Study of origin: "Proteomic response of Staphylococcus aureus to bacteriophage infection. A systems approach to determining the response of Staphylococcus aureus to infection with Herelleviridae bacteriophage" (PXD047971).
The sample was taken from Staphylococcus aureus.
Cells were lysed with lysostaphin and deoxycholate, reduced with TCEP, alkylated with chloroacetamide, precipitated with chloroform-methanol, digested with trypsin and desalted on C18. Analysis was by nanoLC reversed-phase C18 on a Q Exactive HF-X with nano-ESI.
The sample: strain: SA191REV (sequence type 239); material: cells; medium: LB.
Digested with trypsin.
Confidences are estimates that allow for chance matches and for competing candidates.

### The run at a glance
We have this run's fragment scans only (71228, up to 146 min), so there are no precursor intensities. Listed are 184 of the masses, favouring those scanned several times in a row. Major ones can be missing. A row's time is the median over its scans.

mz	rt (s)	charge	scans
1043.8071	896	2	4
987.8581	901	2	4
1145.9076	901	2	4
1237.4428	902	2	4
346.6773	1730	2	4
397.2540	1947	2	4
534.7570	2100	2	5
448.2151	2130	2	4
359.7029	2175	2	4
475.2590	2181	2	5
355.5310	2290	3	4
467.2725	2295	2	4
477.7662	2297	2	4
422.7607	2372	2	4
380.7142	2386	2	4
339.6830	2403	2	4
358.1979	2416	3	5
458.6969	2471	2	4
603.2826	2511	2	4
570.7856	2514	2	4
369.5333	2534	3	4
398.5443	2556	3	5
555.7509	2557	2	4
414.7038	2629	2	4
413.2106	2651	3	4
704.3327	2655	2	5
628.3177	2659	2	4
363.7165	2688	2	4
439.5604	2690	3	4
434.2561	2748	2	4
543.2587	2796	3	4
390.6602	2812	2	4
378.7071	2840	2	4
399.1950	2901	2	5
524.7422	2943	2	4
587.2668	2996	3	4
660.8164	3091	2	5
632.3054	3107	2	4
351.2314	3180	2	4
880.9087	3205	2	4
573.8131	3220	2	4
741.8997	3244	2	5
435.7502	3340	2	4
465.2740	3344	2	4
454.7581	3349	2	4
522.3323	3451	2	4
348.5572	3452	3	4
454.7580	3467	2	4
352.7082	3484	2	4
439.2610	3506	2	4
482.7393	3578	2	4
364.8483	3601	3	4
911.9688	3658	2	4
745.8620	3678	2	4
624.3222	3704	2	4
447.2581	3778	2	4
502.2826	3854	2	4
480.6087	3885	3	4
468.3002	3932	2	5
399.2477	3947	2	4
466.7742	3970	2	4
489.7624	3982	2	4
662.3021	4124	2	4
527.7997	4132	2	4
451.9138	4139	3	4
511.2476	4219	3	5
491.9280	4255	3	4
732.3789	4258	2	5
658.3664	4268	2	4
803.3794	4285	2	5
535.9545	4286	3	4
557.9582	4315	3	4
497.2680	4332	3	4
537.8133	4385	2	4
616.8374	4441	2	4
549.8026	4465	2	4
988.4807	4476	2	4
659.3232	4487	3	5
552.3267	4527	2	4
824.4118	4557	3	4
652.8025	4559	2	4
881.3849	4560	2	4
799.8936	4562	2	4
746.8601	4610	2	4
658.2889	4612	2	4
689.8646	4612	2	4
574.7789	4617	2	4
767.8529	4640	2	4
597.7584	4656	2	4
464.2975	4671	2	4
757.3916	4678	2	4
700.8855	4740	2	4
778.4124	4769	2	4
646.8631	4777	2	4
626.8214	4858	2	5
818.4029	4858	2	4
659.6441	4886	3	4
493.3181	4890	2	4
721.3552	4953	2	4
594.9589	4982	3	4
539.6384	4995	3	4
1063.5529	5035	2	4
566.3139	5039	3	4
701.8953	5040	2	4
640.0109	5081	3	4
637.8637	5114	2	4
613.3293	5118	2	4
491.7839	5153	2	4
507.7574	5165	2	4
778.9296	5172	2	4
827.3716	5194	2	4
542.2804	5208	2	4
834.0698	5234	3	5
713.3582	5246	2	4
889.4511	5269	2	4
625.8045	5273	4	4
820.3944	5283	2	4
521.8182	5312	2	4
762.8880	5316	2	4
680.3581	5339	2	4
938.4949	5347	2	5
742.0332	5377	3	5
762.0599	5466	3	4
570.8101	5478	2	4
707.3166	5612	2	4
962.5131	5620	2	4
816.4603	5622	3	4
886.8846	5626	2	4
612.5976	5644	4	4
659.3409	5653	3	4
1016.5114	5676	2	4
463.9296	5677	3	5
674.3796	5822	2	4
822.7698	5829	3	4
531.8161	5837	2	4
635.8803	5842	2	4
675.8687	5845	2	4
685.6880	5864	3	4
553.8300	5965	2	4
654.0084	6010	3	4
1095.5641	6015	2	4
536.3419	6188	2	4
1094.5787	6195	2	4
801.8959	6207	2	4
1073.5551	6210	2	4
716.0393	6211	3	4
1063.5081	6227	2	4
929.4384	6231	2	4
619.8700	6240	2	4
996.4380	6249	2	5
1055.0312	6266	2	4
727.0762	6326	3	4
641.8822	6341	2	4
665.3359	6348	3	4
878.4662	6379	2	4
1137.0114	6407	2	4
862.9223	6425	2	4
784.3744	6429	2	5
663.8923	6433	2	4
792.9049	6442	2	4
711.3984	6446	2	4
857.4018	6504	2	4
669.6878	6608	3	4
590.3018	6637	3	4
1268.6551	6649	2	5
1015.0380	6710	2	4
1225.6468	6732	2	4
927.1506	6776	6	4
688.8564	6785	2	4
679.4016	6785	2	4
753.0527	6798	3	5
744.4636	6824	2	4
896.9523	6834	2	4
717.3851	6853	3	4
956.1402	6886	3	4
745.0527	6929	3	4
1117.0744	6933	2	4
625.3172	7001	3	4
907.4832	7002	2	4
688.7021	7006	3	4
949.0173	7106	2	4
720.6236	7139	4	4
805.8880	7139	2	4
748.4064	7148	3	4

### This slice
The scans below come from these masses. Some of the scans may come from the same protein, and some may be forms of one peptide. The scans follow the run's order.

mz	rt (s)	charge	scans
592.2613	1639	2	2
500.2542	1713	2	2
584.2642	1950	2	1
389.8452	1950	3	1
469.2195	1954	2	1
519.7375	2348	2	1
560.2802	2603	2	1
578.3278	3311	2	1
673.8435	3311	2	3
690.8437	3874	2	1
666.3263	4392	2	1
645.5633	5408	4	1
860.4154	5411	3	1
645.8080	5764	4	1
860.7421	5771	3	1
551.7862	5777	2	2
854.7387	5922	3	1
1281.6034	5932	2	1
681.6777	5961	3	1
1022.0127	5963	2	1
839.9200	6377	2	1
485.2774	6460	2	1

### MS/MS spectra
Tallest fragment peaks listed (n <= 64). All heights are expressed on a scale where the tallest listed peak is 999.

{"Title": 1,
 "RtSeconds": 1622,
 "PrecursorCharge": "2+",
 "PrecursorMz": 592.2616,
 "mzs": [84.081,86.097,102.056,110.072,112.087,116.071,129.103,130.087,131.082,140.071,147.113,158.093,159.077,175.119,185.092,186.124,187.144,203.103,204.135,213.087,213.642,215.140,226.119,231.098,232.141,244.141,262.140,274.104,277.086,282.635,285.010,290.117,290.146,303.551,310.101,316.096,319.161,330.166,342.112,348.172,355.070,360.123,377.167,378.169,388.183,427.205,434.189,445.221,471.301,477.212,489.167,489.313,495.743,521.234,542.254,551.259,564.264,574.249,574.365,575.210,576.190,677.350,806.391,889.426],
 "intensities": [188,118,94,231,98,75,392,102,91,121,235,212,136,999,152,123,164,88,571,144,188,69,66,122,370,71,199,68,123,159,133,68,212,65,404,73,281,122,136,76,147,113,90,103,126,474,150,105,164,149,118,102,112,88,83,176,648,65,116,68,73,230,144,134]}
Ion assignments: {"imm. L/I": 86.097, "a1": 102.056, "imm. H": 110.072, "imm. R-NH3": 112.087, "y1-NH3": 158.093, "y1": 175.119, "a2": 203.103, "b2-H2O": 213.087, "b2": 231.098, "y4 2+": 282.635, "y2": 290.146, "b3-H2O": 360.123, "y3": 427.205, "y7-CH4SO 2+": 445.221, "y7 2+": 477.212, "b4-H2O": 489.167, "y4": 564.264, "y5": 677.350, "y6": 806.391, "y7-CH4SO": 889.426}
First choice: ETM(ox)EIHHDR, almost certain, 99%
Protein: Superoxide dismutase [Mn/Fe] 1 (sodA, P0A0J1)

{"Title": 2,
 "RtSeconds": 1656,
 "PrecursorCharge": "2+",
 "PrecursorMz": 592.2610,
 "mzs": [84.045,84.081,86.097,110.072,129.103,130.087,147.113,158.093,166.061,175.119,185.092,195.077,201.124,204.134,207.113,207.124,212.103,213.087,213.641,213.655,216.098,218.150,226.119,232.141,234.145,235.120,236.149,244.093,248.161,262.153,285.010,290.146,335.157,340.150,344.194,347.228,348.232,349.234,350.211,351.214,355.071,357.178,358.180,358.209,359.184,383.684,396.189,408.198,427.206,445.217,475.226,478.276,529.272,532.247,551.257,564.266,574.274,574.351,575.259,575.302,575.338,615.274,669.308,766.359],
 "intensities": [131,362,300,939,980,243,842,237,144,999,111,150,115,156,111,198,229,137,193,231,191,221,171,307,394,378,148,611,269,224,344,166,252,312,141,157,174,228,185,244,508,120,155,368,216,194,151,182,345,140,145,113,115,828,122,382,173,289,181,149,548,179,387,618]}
Same precursor as scan 1. The peaks in common include scan 1's y1, y2, y3 and y4.
Ion assignments: {"imm. E-H2O": 84.045, "imm. L/I": 86.097, "imm. H": 110.072, "y1-NH3": 158.093, "y1": 175.119, "b2-H2O": 213.087, "y2": 290.146, "y3": 427.206, "y4": 564.266}
First choice: ETM(ox)EIHHDR, almost certain, 98%
Protein: Superoxide dismutase [Mn/Fe] 1 (sodA, P0A0J1)

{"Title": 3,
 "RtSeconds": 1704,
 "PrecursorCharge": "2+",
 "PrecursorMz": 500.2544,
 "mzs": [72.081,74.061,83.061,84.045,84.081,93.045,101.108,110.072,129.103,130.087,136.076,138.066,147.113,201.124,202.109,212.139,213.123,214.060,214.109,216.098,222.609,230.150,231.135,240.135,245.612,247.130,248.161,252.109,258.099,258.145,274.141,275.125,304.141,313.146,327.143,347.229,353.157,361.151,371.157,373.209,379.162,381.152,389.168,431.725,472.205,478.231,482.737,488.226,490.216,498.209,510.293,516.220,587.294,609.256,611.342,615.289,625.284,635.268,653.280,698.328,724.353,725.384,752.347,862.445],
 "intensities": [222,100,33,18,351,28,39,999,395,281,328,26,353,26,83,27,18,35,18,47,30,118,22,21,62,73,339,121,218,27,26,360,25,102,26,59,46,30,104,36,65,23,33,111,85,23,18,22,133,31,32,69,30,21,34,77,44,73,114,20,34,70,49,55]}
Ion assignments: {"imm. V": 72.081, "imm. T": 74.061, "imm. K-NH3": 84.081, "imm. K": 101.108, "imm. H": 110.072, "y1-H2O": 129.103, "y1-NH3": 130.087, "imm. Y": 136.076, "y1": 147.113, "int VT": 201.124, "int NT": 216.098, "y2-H2O": 230.150, "y2-NH3": 231.135, "b4 2+": 245.612, "a2": 247.130, "y2": 248.161, "int HN": 252.109, "b2": 275.125, "b5 2+": 327.143, "y3": 347.229, "int HNT": 353.157, "int NTY-H2O": 361.151, "b3-H2O": 371.157, "int NTY": 379.162, "b3": 389.168, "y7 2+": 431.725, "b4-H2O": 472.205, "int NTYV": 478.231, "b4": 490.216, "y4": 510.293, "int HNTY": 516.220, "y5": 611.342, "a5": 625.284, "b5-H2O": 635.268, "b5": 653.280, "a6": 724.353, "y6": 725.384, "b6": 752.347, "y7": 862.445}
First choice: HHNTYVTK, almost certain, 99%
Protein: Superoxide dismutase [Mn/Fe] 1 (sodA, P0A0J1) (or a close relative)

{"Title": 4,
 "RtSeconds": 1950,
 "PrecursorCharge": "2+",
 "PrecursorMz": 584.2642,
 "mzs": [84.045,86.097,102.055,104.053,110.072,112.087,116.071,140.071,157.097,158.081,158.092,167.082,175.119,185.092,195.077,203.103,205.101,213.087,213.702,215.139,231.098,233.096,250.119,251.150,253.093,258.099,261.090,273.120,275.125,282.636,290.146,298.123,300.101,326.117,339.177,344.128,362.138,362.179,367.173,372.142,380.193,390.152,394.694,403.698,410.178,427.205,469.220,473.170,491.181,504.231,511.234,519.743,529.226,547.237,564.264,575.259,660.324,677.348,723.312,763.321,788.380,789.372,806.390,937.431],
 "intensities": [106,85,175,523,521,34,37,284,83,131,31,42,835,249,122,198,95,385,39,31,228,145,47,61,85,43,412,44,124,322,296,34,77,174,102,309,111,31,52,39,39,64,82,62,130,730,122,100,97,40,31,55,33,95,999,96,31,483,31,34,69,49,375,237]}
Against scan 2, this peptide measures about 15.99 Da lighter. Recurring here: that scan's y1, y2, y3 and y4.
Ion assignments: {"imm. E-H2O": 84.045, "imm. L/I": 86.097, "a1": 102.055, "imm. M": 104.053, "imm. H": 110.072, "imm. R-NH3": 112.087, "y1-NH3": 158.092, "y1": 175.119, "a2": 203.103, "int TM-CO": 205.101, "b2-H2O": 213.087, "b2": 231.098, "int TM": 233.096, "int IH": 251.150, "int HD": 253.093, "int ME": 261.090, "y2-NH3": 273.120, "int HH": 275.125, "y4 2+": 282.636, "y2": 290.146, "y5 2+": 339.177, "b3-H2O": 344.128, "b3": 362.138, "int EIH-H2O": 362.179, "int EIH": 380.193, "int HHD": 390.152, "y6-H2O 2+": 394.694, "y6 2+": 403.698, "y3-NH3": 410.178, "y3": 427.205, "y7 2+": 469.220, "b4-H2O": 473.170, "b4": 491.181, "y8-NH3 2+": 511.234, "y8 2+": 519.743, "y4-NH3": 547.237, "y4": 564.264, "p-H2O 2+": 575.259, "y5-NH3": 660.324, "y5": 677.348, "b6-H2O": 723.312, "y6-H2O": 788.380, "y6": 806.390, "y7": 937.431}
First choice: ETMEIHHDR, almost certain, 99%
Protein: Superoxide dismutase [Mn/Fe] 1 (sodA, P0A0J1)

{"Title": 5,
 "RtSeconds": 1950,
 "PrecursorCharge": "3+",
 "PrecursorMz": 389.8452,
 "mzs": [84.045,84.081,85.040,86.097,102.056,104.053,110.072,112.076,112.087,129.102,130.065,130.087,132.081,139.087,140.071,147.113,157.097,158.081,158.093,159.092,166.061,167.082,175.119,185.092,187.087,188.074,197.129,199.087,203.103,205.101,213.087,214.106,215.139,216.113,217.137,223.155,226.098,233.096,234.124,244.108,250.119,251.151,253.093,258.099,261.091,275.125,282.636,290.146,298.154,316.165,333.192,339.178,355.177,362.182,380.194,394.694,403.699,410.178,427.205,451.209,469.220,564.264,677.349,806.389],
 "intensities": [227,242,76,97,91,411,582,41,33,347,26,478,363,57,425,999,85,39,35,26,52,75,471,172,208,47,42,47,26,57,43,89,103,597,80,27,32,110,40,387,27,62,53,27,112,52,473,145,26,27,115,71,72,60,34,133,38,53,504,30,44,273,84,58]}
The same neutral mass as scan 4, at another charge and at about the same time. The peaks in common include scan 4's y3, y4, y4 2+, y5, y5 2+, y6, y6 2+ and y7 2+.
Ion assignments: {"imm. E-H2O": 84.045, "imm. L/I": 86.097, "a1": 102.056, "imm. M": 104.053, "imm. H": 110.072, "imm. R-NH3": 112.087, "y1-NH3": 158.093, "y1": 175.119, "a2": 203.103, "y3-H2O 2+": 205.101, "b2-H2O": 213.087, "y3 2+": 214.106, "y4 2+": 282.636, "y2": 290.146, "y5 2+": 339.178, "int EIH-H2O": 362.182, "int EIH": 380.194, "y6-H2O 2+": 394.694, "y6 2+": 403.699, "y3-NH3": 410.178, "y3": 427.205, "y7 2+": 469.220, "y4": 564.264, "y5": 677.349, "y6": 806.389}
First choice: ETMEIHHDR, almost certain, 99%
Protein: Superoxide dismutase [Mn/Fe] 1 (sodA, P0A0J1)

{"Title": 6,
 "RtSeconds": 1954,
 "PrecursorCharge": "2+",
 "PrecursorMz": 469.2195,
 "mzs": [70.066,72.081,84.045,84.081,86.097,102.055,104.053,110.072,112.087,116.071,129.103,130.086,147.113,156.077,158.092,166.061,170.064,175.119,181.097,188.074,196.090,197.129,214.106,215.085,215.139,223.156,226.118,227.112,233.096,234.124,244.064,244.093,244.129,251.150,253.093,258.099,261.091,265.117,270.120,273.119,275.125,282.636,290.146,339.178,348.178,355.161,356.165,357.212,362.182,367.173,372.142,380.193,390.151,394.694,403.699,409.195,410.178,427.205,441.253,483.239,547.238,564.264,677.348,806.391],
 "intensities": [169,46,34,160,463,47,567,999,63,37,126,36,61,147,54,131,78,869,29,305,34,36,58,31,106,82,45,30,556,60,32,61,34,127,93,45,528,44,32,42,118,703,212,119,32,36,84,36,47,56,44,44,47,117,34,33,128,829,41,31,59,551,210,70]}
Compared with scan 5, this peptide measures about 230.09 Da lighter. Recurring here: that scan's y2, y3, y4, y4 2+, y5, y5 2+, y6 and y6 2+.
Ion assignments: {"imm. E-H2O": 84.045, "imm. L/I": 86.097, "imm. E": 102.055, "imm. M": 104.053, "imm. H": 110.072, "imm. R-NH3": 112.087, "y1-NH3": 158.092, "y1": 175.119, "int IH-CO": 223.156, "a2": 233.096, "int IH": 251.150, "int HD": 253.093, "b2": 261.091, "y2-NH3": 273.119, "int HH": 275.125, "y4 2+": 282.636, "y2": 290.146, "y5 2+": 339.178, "b3-H2O": 356.165, "int EIH-H2O": 362.182, "int EIH": 380.193, "int HHD": 390.151, "y6-H2O 2+": 394.694, "y6 2+": 403.699, "y3-H2O": 409.195, "y3-NH3": 410.178, "y3": 427.205, "y4-NH3": 547.238, "y4": 564.264, "y5": 677.348, "y6": 806.391}
First choice: MEIHHDR, almost certain, 99%
Protein: Superoxide dismutase [Mn/Fe] 1 (sodA, P0A0J1)

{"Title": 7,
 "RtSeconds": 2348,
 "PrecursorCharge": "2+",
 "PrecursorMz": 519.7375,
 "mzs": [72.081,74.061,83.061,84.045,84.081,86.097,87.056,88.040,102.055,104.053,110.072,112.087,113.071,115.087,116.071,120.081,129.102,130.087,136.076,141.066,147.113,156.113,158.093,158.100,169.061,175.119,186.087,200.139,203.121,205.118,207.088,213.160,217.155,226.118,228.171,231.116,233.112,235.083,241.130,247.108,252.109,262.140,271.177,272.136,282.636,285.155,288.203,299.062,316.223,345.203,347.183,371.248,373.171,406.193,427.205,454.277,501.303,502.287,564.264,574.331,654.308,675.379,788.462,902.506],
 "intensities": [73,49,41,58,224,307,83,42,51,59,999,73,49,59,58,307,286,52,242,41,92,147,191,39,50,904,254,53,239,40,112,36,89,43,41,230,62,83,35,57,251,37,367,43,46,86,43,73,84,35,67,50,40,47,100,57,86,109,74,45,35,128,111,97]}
Ion assignments: no assignments
First choice: none found

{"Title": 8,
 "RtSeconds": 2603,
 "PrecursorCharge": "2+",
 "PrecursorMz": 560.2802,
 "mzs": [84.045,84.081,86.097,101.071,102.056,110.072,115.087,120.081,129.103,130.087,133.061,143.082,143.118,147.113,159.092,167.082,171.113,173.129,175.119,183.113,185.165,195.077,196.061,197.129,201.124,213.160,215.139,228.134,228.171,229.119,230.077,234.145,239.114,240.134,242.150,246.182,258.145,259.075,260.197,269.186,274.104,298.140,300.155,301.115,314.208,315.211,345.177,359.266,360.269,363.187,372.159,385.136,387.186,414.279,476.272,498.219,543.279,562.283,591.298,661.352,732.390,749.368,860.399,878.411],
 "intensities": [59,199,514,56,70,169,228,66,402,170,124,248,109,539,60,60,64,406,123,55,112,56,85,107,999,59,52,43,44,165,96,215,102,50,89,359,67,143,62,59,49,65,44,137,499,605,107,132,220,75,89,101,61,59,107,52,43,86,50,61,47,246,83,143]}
Ion assignments: {"imm. E-H2O": 84.045, "imm. K-NH3": 84.081, "imm. L/I": 86.097, "imm. E": 102.056, "a2": 115.087, "y1-H2O": 129.103, "y1-NH3": 130.087, "b2": 143.082, "y1": 147.113, "y2": 234.145, "b3": 242.150, "int GTD": 274.104, "int AVE": 300.155, "y3-H2O": 345.177, "y3": 363.187, "int VEGT": 387.186, "y4": 476.272, "y5": 591.298, "y7": 749.368, "y8-H2O": 860.399, "y8": 878.411}
First choice: AAVEGTDLESK, almost certain, 99%
Protein: Superoxide dismutase [Mn/Fe] 1 (sodA, P0A0J1)

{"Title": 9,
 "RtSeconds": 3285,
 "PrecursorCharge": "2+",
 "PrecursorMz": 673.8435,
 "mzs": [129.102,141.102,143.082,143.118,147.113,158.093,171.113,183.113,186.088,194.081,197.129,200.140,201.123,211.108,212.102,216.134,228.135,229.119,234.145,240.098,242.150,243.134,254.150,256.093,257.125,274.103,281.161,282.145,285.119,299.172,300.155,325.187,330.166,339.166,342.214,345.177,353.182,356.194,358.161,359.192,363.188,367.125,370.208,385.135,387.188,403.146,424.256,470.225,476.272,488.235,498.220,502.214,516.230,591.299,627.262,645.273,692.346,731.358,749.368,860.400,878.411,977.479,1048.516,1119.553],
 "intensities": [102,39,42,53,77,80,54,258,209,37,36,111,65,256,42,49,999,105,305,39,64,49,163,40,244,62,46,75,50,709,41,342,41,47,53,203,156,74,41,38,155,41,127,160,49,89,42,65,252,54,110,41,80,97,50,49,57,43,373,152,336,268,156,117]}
Relative to scan 8, the neutral mass is about 227.13 Da heavier. Shared peaks include scan 8's y1, y2, y3, y4, y5, y7 and y8. Shifted by that mass: that scan's b2 to 370.208 (b4 here).
Ion assignments: {"y1-H2O": 129.102, "int AA": 143.082, "int AV-CO": 143.118, "y1": 147.113, "int NA-CO": 158.093, "int AV": 171.113, "int NA": 186.088, "a2": 200.140, "int VE-CO": 201.123, "b2-NH3": 211.108, "y2-H2O": 216.134, "b2": 228.135, "int VE": 229.119, "y2": 234.145, "int AAV": 242.150, "int LE": 243.134, "int GTD-H2O": 256.093, "int NAA": 257.125, "int GTD": 274.103, "b3-H2O": 281.161, "b3-NH3": 282.145, "b3": 299.172, "int AVE": 300.155, "int TDL": 330.166, "a4": 342.214, "y3-H2O": 345.177, "b4-NH3": 353.182, "int NAAV": 356.194, "int DLE": 358.161, "y3": 363.188, "b4": 370.208, "int VEGT": 387.188, "int EGTD": 403.146, "y4": 476.272, "y5": 591.299, "y6": 692.346, "y7-H2O": 731.358, "y7": 749.368, "y8-H2O": 860.400, "y8": 878.411, "y9": 977.479, "y10": 1048.516, "y11": 1119.553}
First choice: LNAAVEGTDLESK, almost certain, 99%
Protein: Superoxide dismutase [Mn/Fe] 1 (sodA, P0A0J1)

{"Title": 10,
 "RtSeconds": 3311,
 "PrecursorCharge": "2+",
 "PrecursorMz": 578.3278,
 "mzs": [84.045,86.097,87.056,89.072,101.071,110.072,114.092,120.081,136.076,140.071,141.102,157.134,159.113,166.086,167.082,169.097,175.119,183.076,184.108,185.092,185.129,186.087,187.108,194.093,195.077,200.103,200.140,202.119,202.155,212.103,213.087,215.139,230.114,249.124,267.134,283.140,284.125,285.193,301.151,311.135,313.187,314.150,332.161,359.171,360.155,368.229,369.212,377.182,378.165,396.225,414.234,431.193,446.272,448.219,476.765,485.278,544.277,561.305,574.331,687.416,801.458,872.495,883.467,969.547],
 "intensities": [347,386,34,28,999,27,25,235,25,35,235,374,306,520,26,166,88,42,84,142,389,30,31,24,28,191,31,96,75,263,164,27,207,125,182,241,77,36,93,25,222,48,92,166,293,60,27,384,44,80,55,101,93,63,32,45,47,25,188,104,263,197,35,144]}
Ion assignments: {"imm. Q-NH3": 84.045, "imm. L/I": 86.097, "imm. N": 87.056, "imm. Q": 101.071, "a2": 159.113, "b2-H2O": 169.097, "y1": 175.119, "b2": 187.108, "int PAN": 283.140, "int QTA": 301.151, "int PANI": 396.225, "int IQTA": 414.234, "y4": 446.272, "y9-NH3 2+": 476.765, "y9 2+": 485.278, "y5": 574.331, "y6": 687.416, "y7": 801.458, "y8": 872.495, "y9": 969.547}
First choice: SVPANIQTAVR, almost certain, 99%
Protein: Superoxide dismutase [Mn/Fe] 1 (sodA, P0A0J1)

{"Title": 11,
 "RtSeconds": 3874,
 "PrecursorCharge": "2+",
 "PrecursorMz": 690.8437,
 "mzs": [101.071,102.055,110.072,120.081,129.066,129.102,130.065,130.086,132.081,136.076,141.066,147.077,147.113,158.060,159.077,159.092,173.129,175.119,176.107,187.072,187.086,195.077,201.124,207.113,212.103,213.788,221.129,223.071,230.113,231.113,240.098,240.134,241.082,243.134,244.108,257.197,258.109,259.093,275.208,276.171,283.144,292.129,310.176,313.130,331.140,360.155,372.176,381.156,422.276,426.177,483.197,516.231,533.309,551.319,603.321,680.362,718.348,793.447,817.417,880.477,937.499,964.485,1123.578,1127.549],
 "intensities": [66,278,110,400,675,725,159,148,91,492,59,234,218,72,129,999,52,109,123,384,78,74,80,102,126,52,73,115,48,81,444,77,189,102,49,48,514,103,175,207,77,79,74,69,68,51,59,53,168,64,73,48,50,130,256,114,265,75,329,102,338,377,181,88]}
Ion assignments: {"imm. Q": 101.071, "a1": 102.055, "imm. F": 120.081, "y1-H2O": 129.102, "y1-NH3": 130.086, "y1": 147.113, "imm. W": 159.092, "int SL-CO": 173.129, "int SL": 201.124, "a2": 230.113, "b2-H2O": 240.098, "b2-NH3": 241.082, "int LE": 243.134, "int WG": 244.108, "y2-H2O": 257.197, "b2": 258.109, "int EE": 259.093, "y2": 275.208, "int FK": 276.171, "int WGS-H2O": 313.130, "int WGS": 331.140, "int LEE": 372.176, "y3": 422.276, "b3-H2O": 426.177, "b4-H2O": 483.197, "y4-H2O": 533.309, "y4": 551.319, "y5": 680.362, "y6": 793.447, "y7": 880.477, "y8": 937.499, "y9": 1123.578}
First choice: EQWGSLEEFKK, almost certain, 99%
Protein: Superoxide dismutase [Mn/Fe] 1 (sodA, P0A0J1)

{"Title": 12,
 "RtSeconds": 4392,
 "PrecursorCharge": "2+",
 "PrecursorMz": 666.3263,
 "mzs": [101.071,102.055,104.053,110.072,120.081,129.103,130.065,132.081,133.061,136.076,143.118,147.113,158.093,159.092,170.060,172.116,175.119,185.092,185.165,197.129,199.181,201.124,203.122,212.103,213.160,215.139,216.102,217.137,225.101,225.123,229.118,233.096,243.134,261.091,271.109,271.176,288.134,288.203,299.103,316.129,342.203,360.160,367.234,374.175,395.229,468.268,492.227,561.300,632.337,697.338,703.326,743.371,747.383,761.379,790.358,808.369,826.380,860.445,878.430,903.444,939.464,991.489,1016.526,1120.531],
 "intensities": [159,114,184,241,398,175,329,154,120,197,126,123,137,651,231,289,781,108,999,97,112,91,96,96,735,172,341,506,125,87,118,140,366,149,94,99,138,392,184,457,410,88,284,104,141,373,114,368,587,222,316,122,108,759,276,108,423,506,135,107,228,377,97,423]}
Ion assignments: {"imm. E": 102.055, "y1-H2O": 129.103, "y1": 147.113, "imm. W": 159.092, "a2": 288.134, "b2": 316.129, "y4": 492.227, "y6": 703.326, "y7": 790.358, "y8": 903.444, "y9": 1016.526}
First choice: WELLSPNSEEK, more likely than not, 65% / WEILSPNSEEK, less likely, 20%
Protein: Superoxide dismutase [Mn/Fe] 1 (sodA, P0A0J1) (or a close relative)

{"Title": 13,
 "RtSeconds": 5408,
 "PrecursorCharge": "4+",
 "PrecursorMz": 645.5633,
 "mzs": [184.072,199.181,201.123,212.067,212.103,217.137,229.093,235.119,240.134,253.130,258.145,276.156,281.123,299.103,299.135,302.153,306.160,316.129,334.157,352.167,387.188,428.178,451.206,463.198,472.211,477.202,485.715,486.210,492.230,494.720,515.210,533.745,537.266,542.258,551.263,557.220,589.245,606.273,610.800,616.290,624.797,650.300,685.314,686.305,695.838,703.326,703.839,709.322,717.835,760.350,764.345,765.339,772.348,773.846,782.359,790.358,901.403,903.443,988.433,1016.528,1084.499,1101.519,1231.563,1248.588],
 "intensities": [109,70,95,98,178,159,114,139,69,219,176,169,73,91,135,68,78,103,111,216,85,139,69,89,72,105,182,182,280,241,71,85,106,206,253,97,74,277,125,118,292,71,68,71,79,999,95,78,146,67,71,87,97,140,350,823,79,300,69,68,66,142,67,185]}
Ion assignments: {"int SL": 201.123, "b2-NH3": 212.067, "int PN": 212.103, "b2": 229.093, "y2-H2O": 258.145, "y2": 276.156, "int SPN-H2O": 281.123, "int SPN": 299.135, "int FW-CO": 306.160, "int WE": 316.129, "int FW": 334.157, "y6 2+": 352.167, "y3-H2O": 387.188, "int PNSE": 428.178, "b9 2+": 451.206, "int FWE": 463.198, "b10-H2O 2+": 485.715, "b10-NH3 2+": 486.210, "y4": 492.230, "b10 2+": 494.720, "b11-H2O 2+": 542.258, "b11 2+": 551.263, "int PNSEE": 557.220, "y5-NH3": 589.245, "y5": 606.273, "b12-NH3 2+": 616.290, "b12 2+": 624.797, "b7": 650.300, "y6-H2O": 685.314, "y6-NH3": 686.305, "y6": 703.326, "b13-NH3 2+": 709.322, "b13 2+": 717.835, "b8": 764.345, "y7-H2O": 772.348, "b14-NH3 2+": 773.846, "b14 2+": 782.359, "y7": 790.358, "b9": 901.403, "y8": 903.443, "b10": 988.433, "y9": 1016.528, "b11-NH3": 1084.499, "b11": 1101.519, "b12-NH3": 1231.563, "b12": 1248.588}
First choice: NNGGGHLNHSLFWELLSPNSEEK, almost certain, 99%
Protein: Superoxide dismutase [Mn/Fe] 1 (sodA, P0A0J1)

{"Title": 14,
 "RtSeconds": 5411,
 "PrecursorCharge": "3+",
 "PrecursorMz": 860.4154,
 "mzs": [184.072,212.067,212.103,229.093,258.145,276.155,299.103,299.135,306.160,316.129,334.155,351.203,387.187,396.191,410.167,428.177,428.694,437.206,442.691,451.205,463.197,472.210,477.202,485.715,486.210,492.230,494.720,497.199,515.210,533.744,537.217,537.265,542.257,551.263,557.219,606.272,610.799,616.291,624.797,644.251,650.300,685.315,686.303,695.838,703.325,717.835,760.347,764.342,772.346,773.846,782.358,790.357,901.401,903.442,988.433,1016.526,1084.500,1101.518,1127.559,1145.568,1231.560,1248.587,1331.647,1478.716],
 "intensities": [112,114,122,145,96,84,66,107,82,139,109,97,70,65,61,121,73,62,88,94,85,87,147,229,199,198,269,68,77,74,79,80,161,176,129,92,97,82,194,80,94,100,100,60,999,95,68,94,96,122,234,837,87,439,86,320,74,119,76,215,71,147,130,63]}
The same neutral mass as scan 13, in a different charge state and at about the same time. The peaks in common include that scan's b14 2+, y2, y4, y5, y6, y7, y8 and y9.
Ion assignments: {"b2-NH3": 212.067, "int PN": 212.103, "b2": 229.093, "y2-H2O": 258.145, "y2": 276.155, "int SPN": 299.135, "int FW-CO": 306.160, "int WE": 316.129, "int FW": 334.155, "y3-H2O": 387.187, "int PNSE": 428.177, "b9-NH3 2+": 442.691, "b9 2+": 451.205, "int FWE": 463.197, "b10-H2O 2+": 485.715, "b10-NH3 2+": 486.210, "y4": 492.230, "b10 2+": 494.720, "b6": 537.217, "b11-H2O 2+": 542.257, "b11 2+": 551.263, "int PNSEE": 557.219, "y5": 606.272, "b12 2+": 624.797, "b7": 650.300, "y6-H2O": 685.315, "y6-NH3": 686.303, "y6": 703.325, "b13 2+": 717.835, "b8": 764.342, "y7-H2O": 772.346, "b14-NH3 2+": 773.846, "b14 2+": 782.358, "y7": 790.357, "b9": 901.401, "y8": 903.442, "b10": 988.433, "y9": 1016.526, "b11-NH3": 1084.500, "b11": 1101.518, "y10-H2O": 1127.559, "y10": 1145.568, "b12-NH3": 1231.560, "b12": 1248.587, "y11": 1331.647, "y12": 1478.716}
First choice: NNGGGHLNHSLFWELLSPNSEEK, almost certain, 99%
Protein: Superoxide dismutase [Mn/Fe] 1 (sodA, P0A0J1)

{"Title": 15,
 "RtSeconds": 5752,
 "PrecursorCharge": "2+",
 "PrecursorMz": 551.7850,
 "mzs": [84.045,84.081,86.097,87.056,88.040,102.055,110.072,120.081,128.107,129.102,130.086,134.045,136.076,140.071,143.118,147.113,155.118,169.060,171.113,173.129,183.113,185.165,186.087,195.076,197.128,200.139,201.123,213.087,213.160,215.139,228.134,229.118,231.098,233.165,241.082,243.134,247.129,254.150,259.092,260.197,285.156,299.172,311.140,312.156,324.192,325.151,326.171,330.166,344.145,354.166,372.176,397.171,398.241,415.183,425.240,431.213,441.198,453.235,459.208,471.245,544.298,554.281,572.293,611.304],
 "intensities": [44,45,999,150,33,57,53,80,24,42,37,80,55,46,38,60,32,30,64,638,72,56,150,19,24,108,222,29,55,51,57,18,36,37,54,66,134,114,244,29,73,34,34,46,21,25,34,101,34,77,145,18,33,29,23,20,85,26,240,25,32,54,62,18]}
Ion assignments: {"imm. E-H2O": 84.045, "imm. L/I": 86.097, "imm. N": 87.056, "imm. D": 88.040, "imm. E": 102.055, "y1": 134.045, "int VA-CO": 143.118, "int VA": 171.113, "a2": 173.129, "b2-H2O": 183.113, "int IV-CO": 185.165, "int AN": 186.087, "int NL-CO": 200.139, "b2": 201.123, "int IV": 213.160, "int IE-CO": 215.139, "int NL": 228.134, "y2-H2O": 229.118, "int EE-CO": 231.098, "int EE-H2O": 241.082, "int IE": 243.134, "y2": 247.129, "int EE": 259.092, "int VAN": 285.156, "int ANL": 299.172, "b3-H2O": 312.156, "b3": 330.166, "y3-NH3": 344.145, "int IEE-H2O": 354.166, "int IEE": 372.176, "int IVAN": 398.241, "y4-NH3": 415.183, "a4": 431.213, "b4-H2O": 441.198, "b4": 459.208, "int EEIV": 471.245, "a5": 544.298, "b5-H2O": 554.281, "b5": 572.293}
First choice: SIEEIVANLD, almost certain, 99%
Protein: Superoxide dismutase [Mn/Fe] 1 (sodA, P0A0J1)

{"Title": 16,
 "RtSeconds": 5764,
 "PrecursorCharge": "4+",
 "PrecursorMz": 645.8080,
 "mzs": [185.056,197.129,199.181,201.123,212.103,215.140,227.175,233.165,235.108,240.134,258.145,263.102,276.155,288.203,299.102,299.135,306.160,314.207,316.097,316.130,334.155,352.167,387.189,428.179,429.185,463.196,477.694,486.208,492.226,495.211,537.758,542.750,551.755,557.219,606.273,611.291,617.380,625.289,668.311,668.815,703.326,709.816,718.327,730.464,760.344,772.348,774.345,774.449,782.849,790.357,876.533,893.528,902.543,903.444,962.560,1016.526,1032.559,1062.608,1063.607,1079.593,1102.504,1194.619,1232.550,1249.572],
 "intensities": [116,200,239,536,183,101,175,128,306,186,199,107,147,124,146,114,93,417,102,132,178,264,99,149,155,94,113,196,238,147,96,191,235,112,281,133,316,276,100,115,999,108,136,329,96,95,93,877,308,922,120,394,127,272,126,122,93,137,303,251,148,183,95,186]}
Relative to scan 14, this peptide measures about 0.98 Da heavier. The peaks in common include scan 14's y2, y4, y5, y6, y7, y8 and y9. Shifted by that mass, divided by the ion's charge: that scan's b10 2+ to 495.211, b11 to 1102.504, b11 2+ to 551.755, b12 to 1249.572, b12 2+ to 625.289.
Ion assignments: {"int LL-CO": 199.181, "int SL": 201.123, "int PN": 212.103, "int LL": 227.175, "y2-H2O": 258.145, "y2": 276.155, "int SPN": 299.135, "int FW-CO": 306.160, "int LLS": 314.207, "int WE": 316.130, "int FW": 334.155, "y6 2+": 352.167, "y3-H2O": 387.189, "int PNSE": 428.179, "int FWE": 463.196, "b10-H2O 2+": 486.208, "y4": 492.226, "b10 2+": 495.211, "b11-H2O 2+": 542.750, "b11 2+": 551.755, "int PNSEE": 557.219, "y5": 606.273, "b12 2+": 625.289, "y6": 703.326, "b13-NH3 2+": 709.816, "b13 2+": 718.327, "y7-H2O": 772.348, "b14 2+": 782.849, "y7": 790.357, "y8": 903.444, "y9": 1016.526, "b11": 1102.504, "b12-NH3": 1232.550, "b12": 1249.572}
First choice: NN(deam)GGGHLNHSLFWELLSPNSEEK, highly likely, 85% / N(deam)NGGGHLNHSLFWELLSPNSEEK, less likely, 5% / NNGGGHLN(deam)HSLFWELLSPNSEEK, less likely, 5%
Protein: Superoxide dismutase [Mn/Fe] 1 (sodA, P0A0J1)

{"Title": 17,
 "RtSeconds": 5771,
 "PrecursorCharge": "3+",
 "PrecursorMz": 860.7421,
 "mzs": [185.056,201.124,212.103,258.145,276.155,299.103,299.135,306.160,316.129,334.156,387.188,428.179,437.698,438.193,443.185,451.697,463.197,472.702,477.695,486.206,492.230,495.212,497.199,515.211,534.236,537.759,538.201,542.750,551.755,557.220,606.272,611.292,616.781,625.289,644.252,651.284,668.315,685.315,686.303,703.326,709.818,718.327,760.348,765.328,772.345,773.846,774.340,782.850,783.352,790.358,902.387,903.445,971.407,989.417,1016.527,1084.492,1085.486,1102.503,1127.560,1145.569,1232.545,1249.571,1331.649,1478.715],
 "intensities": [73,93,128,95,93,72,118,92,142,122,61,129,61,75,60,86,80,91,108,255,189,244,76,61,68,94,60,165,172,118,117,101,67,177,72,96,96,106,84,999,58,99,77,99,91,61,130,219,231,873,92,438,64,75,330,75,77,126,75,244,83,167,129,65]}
The same neutral mass as scan 16, at another charge and at about the same time. Shared peaks include scan 16's b14 2+, y2, y4, y5, y6, y7, y8 and y9.
Ion assignments: {"int SL": 201.124, "int PN": 212.103, "y2-H2O": 258.145, "y2": 276.155, "int SPN": 299.135, "int FW-CO": 306.160, "int WE": 316.129, "int FW": 334.156, "y3-H2O": 387.188, "int PNSE": 428.179, "b9-NH3 2+": 443.185, "b9 2+": 451.697, "int FWE": 463.197, "b10-H2O 2+": 486.206, "y4": 492.230, "b10 2+": 495.212, "b6": 538.201, "b11-H2O 2+": 542.750, "b11 2+": 551.755, "int PNSEE": 557.220, "y5": 606.272, "b12-NH3 2+": 616.781, "b12 2+": 625.289, "b7": 651.284, "y6-H2O": 685.315, "y6-NH3": 686.303, "y6": 703.326, "b13-NH3 2+": 709.818, "b13 2+": 718.327, "b8": 765.328, "y7-H2O": 772.345, "b14-H2O 2+": 773.846, "b14-NH3 2+": 774.340, "b14 2+": 782.850, "b14 2+ iso1": 783.352, "y7": 790.358, "b9": 902.387, "y8": 903.445, "b10-H2O": 971.407, "b10": 989.417, "y9": 1016.527, "b11-H2O": 1084.492, "b11-NH3": 1085.486, "b11": 1102.503, "y10-H2O": 1127.560, "y10": 1145.569, "b12-NH3": 1232.545, "b12": 1249.571, "y11": 1331.649, "y12": 1478.715}
First choice: NN(deam)GGGHLNHSLFWELLSPNSEEK, highly likely, 90% / N(deam)NGGGHLNHSLFWELLSPNSEEK, less likely, 5%
Protein: Superoxide dismutase [Mn/Fe] 1 (sodA, P0A0J1)

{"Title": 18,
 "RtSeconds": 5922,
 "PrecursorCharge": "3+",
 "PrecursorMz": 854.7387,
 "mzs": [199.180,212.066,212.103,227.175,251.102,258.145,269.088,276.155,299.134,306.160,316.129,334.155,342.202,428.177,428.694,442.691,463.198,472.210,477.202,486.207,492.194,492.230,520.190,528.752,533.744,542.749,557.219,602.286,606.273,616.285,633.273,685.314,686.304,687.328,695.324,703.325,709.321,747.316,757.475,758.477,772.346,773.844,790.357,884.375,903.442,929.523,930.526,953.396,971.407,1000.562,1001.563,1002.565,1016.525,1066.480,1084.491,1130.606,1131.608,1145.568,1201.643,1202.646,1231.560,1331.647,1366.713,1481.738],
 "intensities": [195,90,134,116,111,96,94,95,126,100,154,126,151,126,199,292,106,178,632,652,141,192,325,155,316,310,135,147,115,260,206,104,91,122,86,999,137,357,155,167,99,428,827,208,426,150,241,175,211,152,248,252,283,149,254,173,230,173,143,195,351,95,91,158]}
Ion assignments: {"int LL-CO": 199.180, "b2": 212.066, "int PN": 212.103, "int LL": 227.175, "y2-H2O": 258.145, "b3": 269.088, "y2": 276.155, "int SPN": 299.134, "int FW-CO": 306.160, "int WE": 316.129, "int FW": 334.155, "int PNSE": 428.177, "b9 2+": 442.691, "int FWE": 463.198, "b10-H2O 2+": 477.202, "b10 2+": 486.207, "a6": 492.194, "y4": 492.230, "b6": 520.190, "b11-H2O 2+": 533.744, "b11 2+": 542.749, "int PNSEE": 557.219, "y5": 606.273, "b12 2+": 616.285, "b7": 633.273, "y6-H2O": 685.314, "y6-NH3": 686.304, "y6": 703.325, "b13 2+": 709.321, "b8": 747.316, "y7-H2O": 772.346, "b14 2+": 773.844, "y7": 790.357, "b9": 884.375, "y8": 903.442, "b10-H2O": 953.396, "b10": 971.407, "y9": 1016.525, "b11-H2O": 1066.480, "b11": 1084.491, "y10": 1145.568, "b12": 1231.560, "y11": 1331.647}
First choice: N(-nh3)NGGGHLNHSLFWELLSPNSEEK, less likely, 35% / NN(-nh3)GGGHLNHSLFWELLSPNSEEK, less likely, 35%
Protein: Superoxide dismutase [Mn/Fe] 1 (sodA, P0A0J1), if the peptide is right

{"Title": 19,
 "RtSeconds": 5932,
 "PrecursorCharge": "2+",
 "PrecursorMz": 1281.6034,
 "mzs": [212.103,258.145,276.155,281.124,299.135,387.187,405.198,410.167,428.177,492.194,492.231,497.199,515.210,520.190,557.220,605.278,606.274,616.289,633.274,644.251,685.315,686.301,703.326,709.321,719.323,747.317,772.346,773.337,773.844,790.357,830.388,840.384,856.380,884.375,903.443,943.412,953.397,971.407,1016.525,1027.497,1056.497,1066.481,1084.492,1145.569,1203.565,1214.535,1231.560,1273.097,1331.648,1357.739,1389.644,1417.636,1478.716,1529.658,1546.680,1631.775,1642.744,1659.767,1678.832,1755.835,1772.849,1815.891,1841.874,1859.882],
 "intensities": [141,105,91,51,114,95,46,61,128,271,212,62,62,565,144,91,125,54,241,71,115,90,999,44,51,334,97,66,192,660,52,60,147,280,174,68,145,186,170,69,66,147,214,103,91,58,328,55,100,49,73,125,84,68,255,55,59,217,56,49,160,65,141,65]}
Ion assignments: {"int PN": 212.103, "y2-H2O": 258.145, "y2": 276.155, "int SPN-H2O": 281.124, "int SPN": 299.135, "y3-H2O": 387.187, "y3": 405.198, "int PNSE": 428.177, "a6": 492.194, "y4": 492.231, "b6": 520.190, "int PNSEE": 557.220, "a7": 605.278, "y5": 606.274, "b12 2+": 616.289, "b7": 633.274, "y6-H2O": 685.315, "y6-NH3": 686.301, "y6": 703.326, "b13 2+": 709.321, "a8": 719.323, "b8": 747.317, "y7-H2O": 772.346, "y7-NH3": 773.337, "b14 2+": 773.844, "y7": 790.357, "b15 2+": 830.388, "a9": 856.380, "b9": 884.375, "y8": 903.443, "a10": 943.412, "b10-H2O": 953.397, "b10": 971.407, "y9": 1016.525, "a11": 1056.497, "b11-H2O": 1066.481, "b11": 1084.492, "y10": 1145.569, "a12": 1203.565, "b12-NH3": 1214.535, "b12": 1231.560, "p-NH3 2+": 1273.097, "y11": 1331.648, "a13": 1389.644, "b13": 1417.636, "y12": 1478.716, "b14-NH3": 1529.658, "b14": 1546.680, "a15": 1631.775, "b15-NH3": 1642.744, "b15": 1659.767, "y14": 1678.832, "b16-NH3": 1755.835, "b16": 1772.849, "y15": 1815.891, "b17-H2O": 1841.874, "b17": 1859.882}
First choice: N(-nh3)NGGGHLNHSLFWELLSPNSEEK, less likely, 35% / NN(-nh3)GGGHLNHSLFWELLSPNSEEK, less likely, 35%
Protein: Superoxide dismutase [Mn/Fe] 1 (sodA, P0A0J1), if the peptide is right

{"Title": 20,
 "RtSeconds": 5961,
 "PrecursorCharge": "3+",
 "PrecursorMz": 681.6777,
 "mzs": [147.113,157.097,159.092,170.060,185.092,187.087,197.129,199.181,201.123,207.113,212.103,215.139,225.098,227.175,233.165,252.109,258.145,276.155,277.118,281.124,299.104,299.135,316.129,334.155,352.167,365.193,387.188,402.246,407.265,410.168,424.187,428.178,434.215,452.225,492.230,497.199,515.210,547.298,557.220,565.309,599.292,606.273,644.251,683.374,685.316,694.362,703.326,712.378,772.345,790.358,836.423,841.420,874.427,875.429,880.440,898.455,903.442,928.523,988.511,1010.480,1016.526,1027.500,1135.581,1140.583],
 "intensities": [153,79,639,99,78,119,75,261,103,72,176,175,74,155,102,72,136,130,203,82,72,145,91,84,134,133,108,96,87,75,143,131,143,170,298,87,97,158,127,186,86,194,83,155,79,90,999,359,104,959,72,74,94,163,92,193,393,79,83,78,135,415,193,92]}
Against scan 13, this peptide measures about 536.21 Da lighter. Shared peaks include that scan's y2, y4, y5, y6, y6 2+, y7, y8 and y9. Shifted by that mass: that scan's b9 to 365.193 (b3 here), b10 to 452.225 (b4 here), b11 to 565.309 (b5 here), b12 to 712.378 (b6 here).
Ion assignments: {"y1": 147.113, "int SP-CO": 157.097, "imm. W": 159.092, "int SP": 185.092, "int LL-CO": 199.181, "int SL": 201.123, "int PN": 212.103, "int HS": 225.098, "int LL": 227.175, "int NH": 252.109, "y2-H2O": 258.145, "y2": 276.155, "int SPN-H2O": 281.124, "int SPN": 299.135, "int WE": 316.129, "int FW": 334.155, "y6 2+": 352.167, "b3": 365.193, "y3-H2O": 387.188, "int PNSE": 428.178, "b4-H2O": 434.215, "b4": 452.225, "y4": 492.230, "b5-H2O": 547.298, "int PNSEE": 557.220, "b5": 565.309, "y5": 606.273, "y6-H2O": 685.316, "b6-H2O": 694.362, "y6": 703.326, "b6": 712.378, "y7-H2O": 772.345, "y7": 790.358, "b15-H2O 2+": 875.429, "b7-H2O": 880.440, "b7": 898.455, "y8": 903.442, "b8-NH3": 1010.480, "y9": 1016.526, "b8": 1027.500, "b9": 1140.583}
First choice: LNHSLFWELLSPNSEEK, almost certain, 99%
Protein: Superoxide dismutase [Mn/Fe] 1 (sodA, P0A0J1)

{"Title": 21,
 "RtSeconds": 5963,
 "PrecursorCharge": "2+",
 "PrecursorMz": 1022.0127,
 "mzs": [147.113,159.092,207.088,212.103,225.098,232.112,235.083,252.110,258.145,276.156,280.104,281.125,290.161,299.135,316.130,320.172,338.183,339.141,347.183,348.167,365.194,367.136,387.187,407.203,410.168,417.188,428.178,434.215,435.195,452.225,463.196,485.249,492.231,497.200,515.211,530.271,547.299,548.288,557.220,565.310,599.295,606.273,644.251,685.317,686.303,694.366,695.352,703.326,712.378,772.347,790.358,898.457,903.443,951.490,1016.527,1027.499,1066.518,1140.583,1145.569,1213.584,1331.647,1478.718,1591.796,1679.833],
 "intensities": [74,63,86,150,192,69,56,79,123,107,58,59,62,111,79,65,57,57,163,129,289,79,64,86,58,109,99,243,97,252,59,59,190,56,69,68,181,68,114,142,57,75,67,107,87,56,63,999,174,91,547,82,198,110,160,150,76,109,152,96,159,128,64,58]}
The same neutral mass as scan 20, at another charge and at about the same time. Shared peaks include scan 20's y1, y2, y4, y5, y6, y7, y8 and y9.
Ion assignments: {"y1": 147.113, "imm. W": 159.092, "int HS-H2O": 207.088, "int PN": 212.103, "int HS": 225.098, "int NH": 252.110, "y2-H2O": 258.145, "y2": 276.156, "int SPN-H2O": 281.125, "int SPN": 299.135, "int WE": 316.130, "int HSL-H2O": 320.172, "int HSL": 338.183, "int NHS": 339.141, "b3-H2O": 347.183, "b3-NH3": 348.167, "b3": 365.194, "y3-H2O": 387.187, "int PNSE": 428.178, "b4-H2O": 434.215, "b4-NH3": 435.195, "b4": 452.225, "int FWE": 463.196, "int HSLF": 485.249, "y4": 492.231, "b5-H2O": 547.299, "b5-NH3": 548.288, "int PNSEE": 557.220, "b5": 565.310, "y5": 606.273, "y6-H2O": 685.317, "y6-NH3": 686.303, "b6-H2O": 694.366, "b6-NH3": 695.352, "y6": 703.326, "b6": 712.378, "y7-H2O": 772.347, "y7": 790.358, "b7": 898.457, "y8": 903.443, "y9": 1016.527, "b8": 1027.499, "b9": 1140.583, "y10": 1145.569, "y11": 1331.647, "y12": 1478.718, "y13": 1591.796}
First choice: LNHSLFWELLSPNSEEK, almost certain, 99%
Protein: Superoxide dismutase [Mn/Fe] 1 (sodA, P0A0J1)

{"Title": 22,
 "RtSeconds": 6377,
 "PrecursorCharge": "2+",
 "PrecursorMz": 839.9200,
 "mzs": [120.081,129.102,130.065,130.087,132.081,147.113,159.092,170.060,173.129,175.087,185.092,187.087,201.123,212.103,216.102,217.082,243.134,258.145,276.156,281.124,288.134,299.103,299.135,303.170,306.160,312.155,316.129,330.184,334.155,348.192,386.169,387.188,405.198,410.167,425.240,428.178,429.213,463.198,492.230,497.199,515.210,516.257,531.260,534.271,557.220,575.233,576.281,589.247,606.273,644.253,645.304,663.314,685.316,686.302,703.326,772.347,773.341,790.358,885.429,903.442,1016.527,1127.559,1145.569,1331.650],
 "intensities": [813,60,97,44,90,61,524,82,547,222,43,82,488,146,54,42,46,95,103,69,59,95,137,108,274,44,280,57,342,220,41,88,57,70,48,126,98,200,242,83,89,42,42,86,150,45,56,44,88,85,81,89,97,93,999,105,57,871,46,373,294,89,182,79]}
Against scan 21, this peptide measures about 364.19 Da lighter. Shared peaks include that scan's y4, y5, y6, y7, y8, y9, y10 and y11. Moved by the same mass: scan 21's b5 to 201.123 (b2 here), b6 to 348.192 (b3 here), b7 to 534.271 (b4 here), b8 to 663.314 (b5 here).
Ion assignments: {"imm. F": 120.081, "y1-H2O": 129.102, "y1-NH3": 130.087, "y1": 147.113, "imm. W": 159.092, "a2": 173.129, "int SP": 185.092, "b2": 201.123, "int PN": 212.103, "int SE": 217.082, "int EL": 243.134, "y2-H2O": 258.145, "y2": 276.156, "int SPN-H2O": 281.124, "int WE-CO": 288.134, "int SPN": 299.135, "int FW-CO": 306.160, "int WE": 316.129, "b3-H2O": 330.184, "int FW": 334.155, "b3": 348.192, "int SPNS": 386.169, "y3-H2O": 387.188, "y3": 405.198, "int PNSE": 428.178, "int WEL": 429.213, "int FWE": 463.198, "y4": 492.230, "b4-H2O": 516.257, "b4": 534.271, "int PNSEE": 557.220, "int LFWE": 576.281, "y5-NH3": 589.247, "y5": 606.273, "b5-H2O": 645.304, "b5": 663.314, "y6-H2O": 685.316, "y6-NH3": 686.302, "y6": 703.326, "y7-H2O": 772.347, "y7": 790.358, "y8-H2O": 885.429, "y8": 903.442, "y9": 1016.527, "y10-H2O": 1127.559, "y10": 1145.569, "y11": 1331.650}
First choice: SLFWELLSPNSEEK, more likely than not, 75% / SLFWEILSPNSEEK, less likely, 25%
Protein: Superoxide dismutase [Mn/Fe] 1 (sodA, P0A0J1) (or a close relative)

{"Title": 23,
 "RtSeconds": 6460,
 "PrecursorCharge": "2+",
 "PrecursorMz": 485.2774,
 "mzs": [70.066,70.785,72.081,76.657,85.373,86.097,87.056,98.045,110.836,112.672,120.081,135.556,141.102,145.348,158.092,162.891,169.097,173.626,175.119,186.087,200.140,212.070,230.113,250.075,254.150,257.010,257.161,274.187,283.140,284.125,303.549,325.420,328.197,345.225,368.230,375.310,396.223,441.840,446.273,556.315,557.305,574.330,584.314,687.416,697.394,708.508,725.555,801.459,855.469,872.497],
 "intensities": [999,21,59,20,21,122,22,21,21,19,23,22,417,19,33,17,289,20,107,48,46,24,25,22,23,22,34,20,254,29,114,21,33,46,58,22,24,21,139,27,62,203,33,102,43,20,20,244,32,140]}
Compared with scan 10, the neutral mass is about 186.10 Da lighter. Recurring here: scan 10's y1, y4, y5, y6, y7 and y8.
Ion assignments: {"imm. P": 70.066, "imm. V": 72.081, "imm. L/I": 86.097, "imm. N": 87.056, "a2": 141.102, "y1-NH3": 158.092, "b2": 169.097, "y1": 175.119, "int AN": 186.087, "int QT": 230.113, "y2-NH3": 257.161, "y2": 274.187, "b3": 283.140, "y3-NH3": 328.197, "y3": 345.225, "a4": 368.230, "b4": 396.223, "y4": 446.273, "y5-H2O": 556.315, "y5-NH3": 557.305, "y5": 574.330, "y6": 687.416, "y7": 801.459, "y8-NH3": 855.469, "y8": 872.497}
First choice: PANIQTAVR, almost certain, 99%
Protein: Superoxide dismutase [Mn/Fe] 1 (sodA, P0A0J1)

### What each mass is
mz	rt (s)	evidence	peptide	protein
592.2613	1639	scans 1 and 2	ETM(ox)EIHHDR	sodA
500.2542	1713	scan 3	HHNTYVTK	sodA (or a close relative)
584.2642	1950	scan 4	ETMEIHHDR	sodA
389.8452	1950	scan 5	ETMEIHHDR	sodA
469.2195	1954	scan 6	MEIHHDR	sodA
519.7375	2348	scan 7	unknown	-
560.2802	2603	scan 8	AAVEGTDLESK	sodA
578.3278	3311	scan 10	SVPANIQTAVR	sodA
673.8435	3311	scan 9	LNAAVEGTDLESK	sodA
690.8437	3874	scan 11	EQWGSLEEFKK	sodA
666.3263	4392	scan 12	WELLSPNSEEK (I or L uncertain)	sodA (or a close relative)
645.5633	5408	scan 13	NNGGGHLNHSLFWELLSPNSEEK	sodA
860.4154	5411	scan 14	NNGGGHLNHSLFWELLSPNSEEK	sodA
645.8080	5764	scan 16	NN(deam)GGGHLNHSLFWELLSPNSEEK (site uncertain)	sodA
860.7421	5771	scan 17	NN(deam)GGGHLNHSLFWELLSPNSEEK (site uncertain)	sodA
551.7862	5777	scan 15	SIEEIVANLD	sodA
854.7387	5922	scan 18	N(-nh3)NGGGHLNHSLFWELLSPNSEEK (only a guess)	sodA, if the peptide is right
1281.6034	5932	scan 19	N(-nh3)NGGGHLNHSLFWELLSPNSEEK (only a guess)	sodA, if the peptide is right
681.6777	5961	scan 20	LNHSLFWELLSPNSEEK	sodA
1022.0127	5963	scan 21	LNHSLFWELLSPNSEEK	sodA
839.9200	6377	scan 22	SLFWELLSPNSEEK (I or L uncertain)	sodA (or a close relative)
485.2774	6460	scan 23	PANIQTAVR	sodA

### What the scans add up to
- Scans 1, 2, 3, 4, 5, 6, 8, 9, 10, 11, 12, 13, 14, 15, 16, 17, 20, 21, 22 and 23: 13 peptides of Superoxide dismutase [Mn/Fe] 1 (sodA, P0A0J1). These scans cover residues 22-95 and 104-114 of its 199 residues. 3 of the peptides could also come from a close relative. Scans 18 and 19 may belong here too.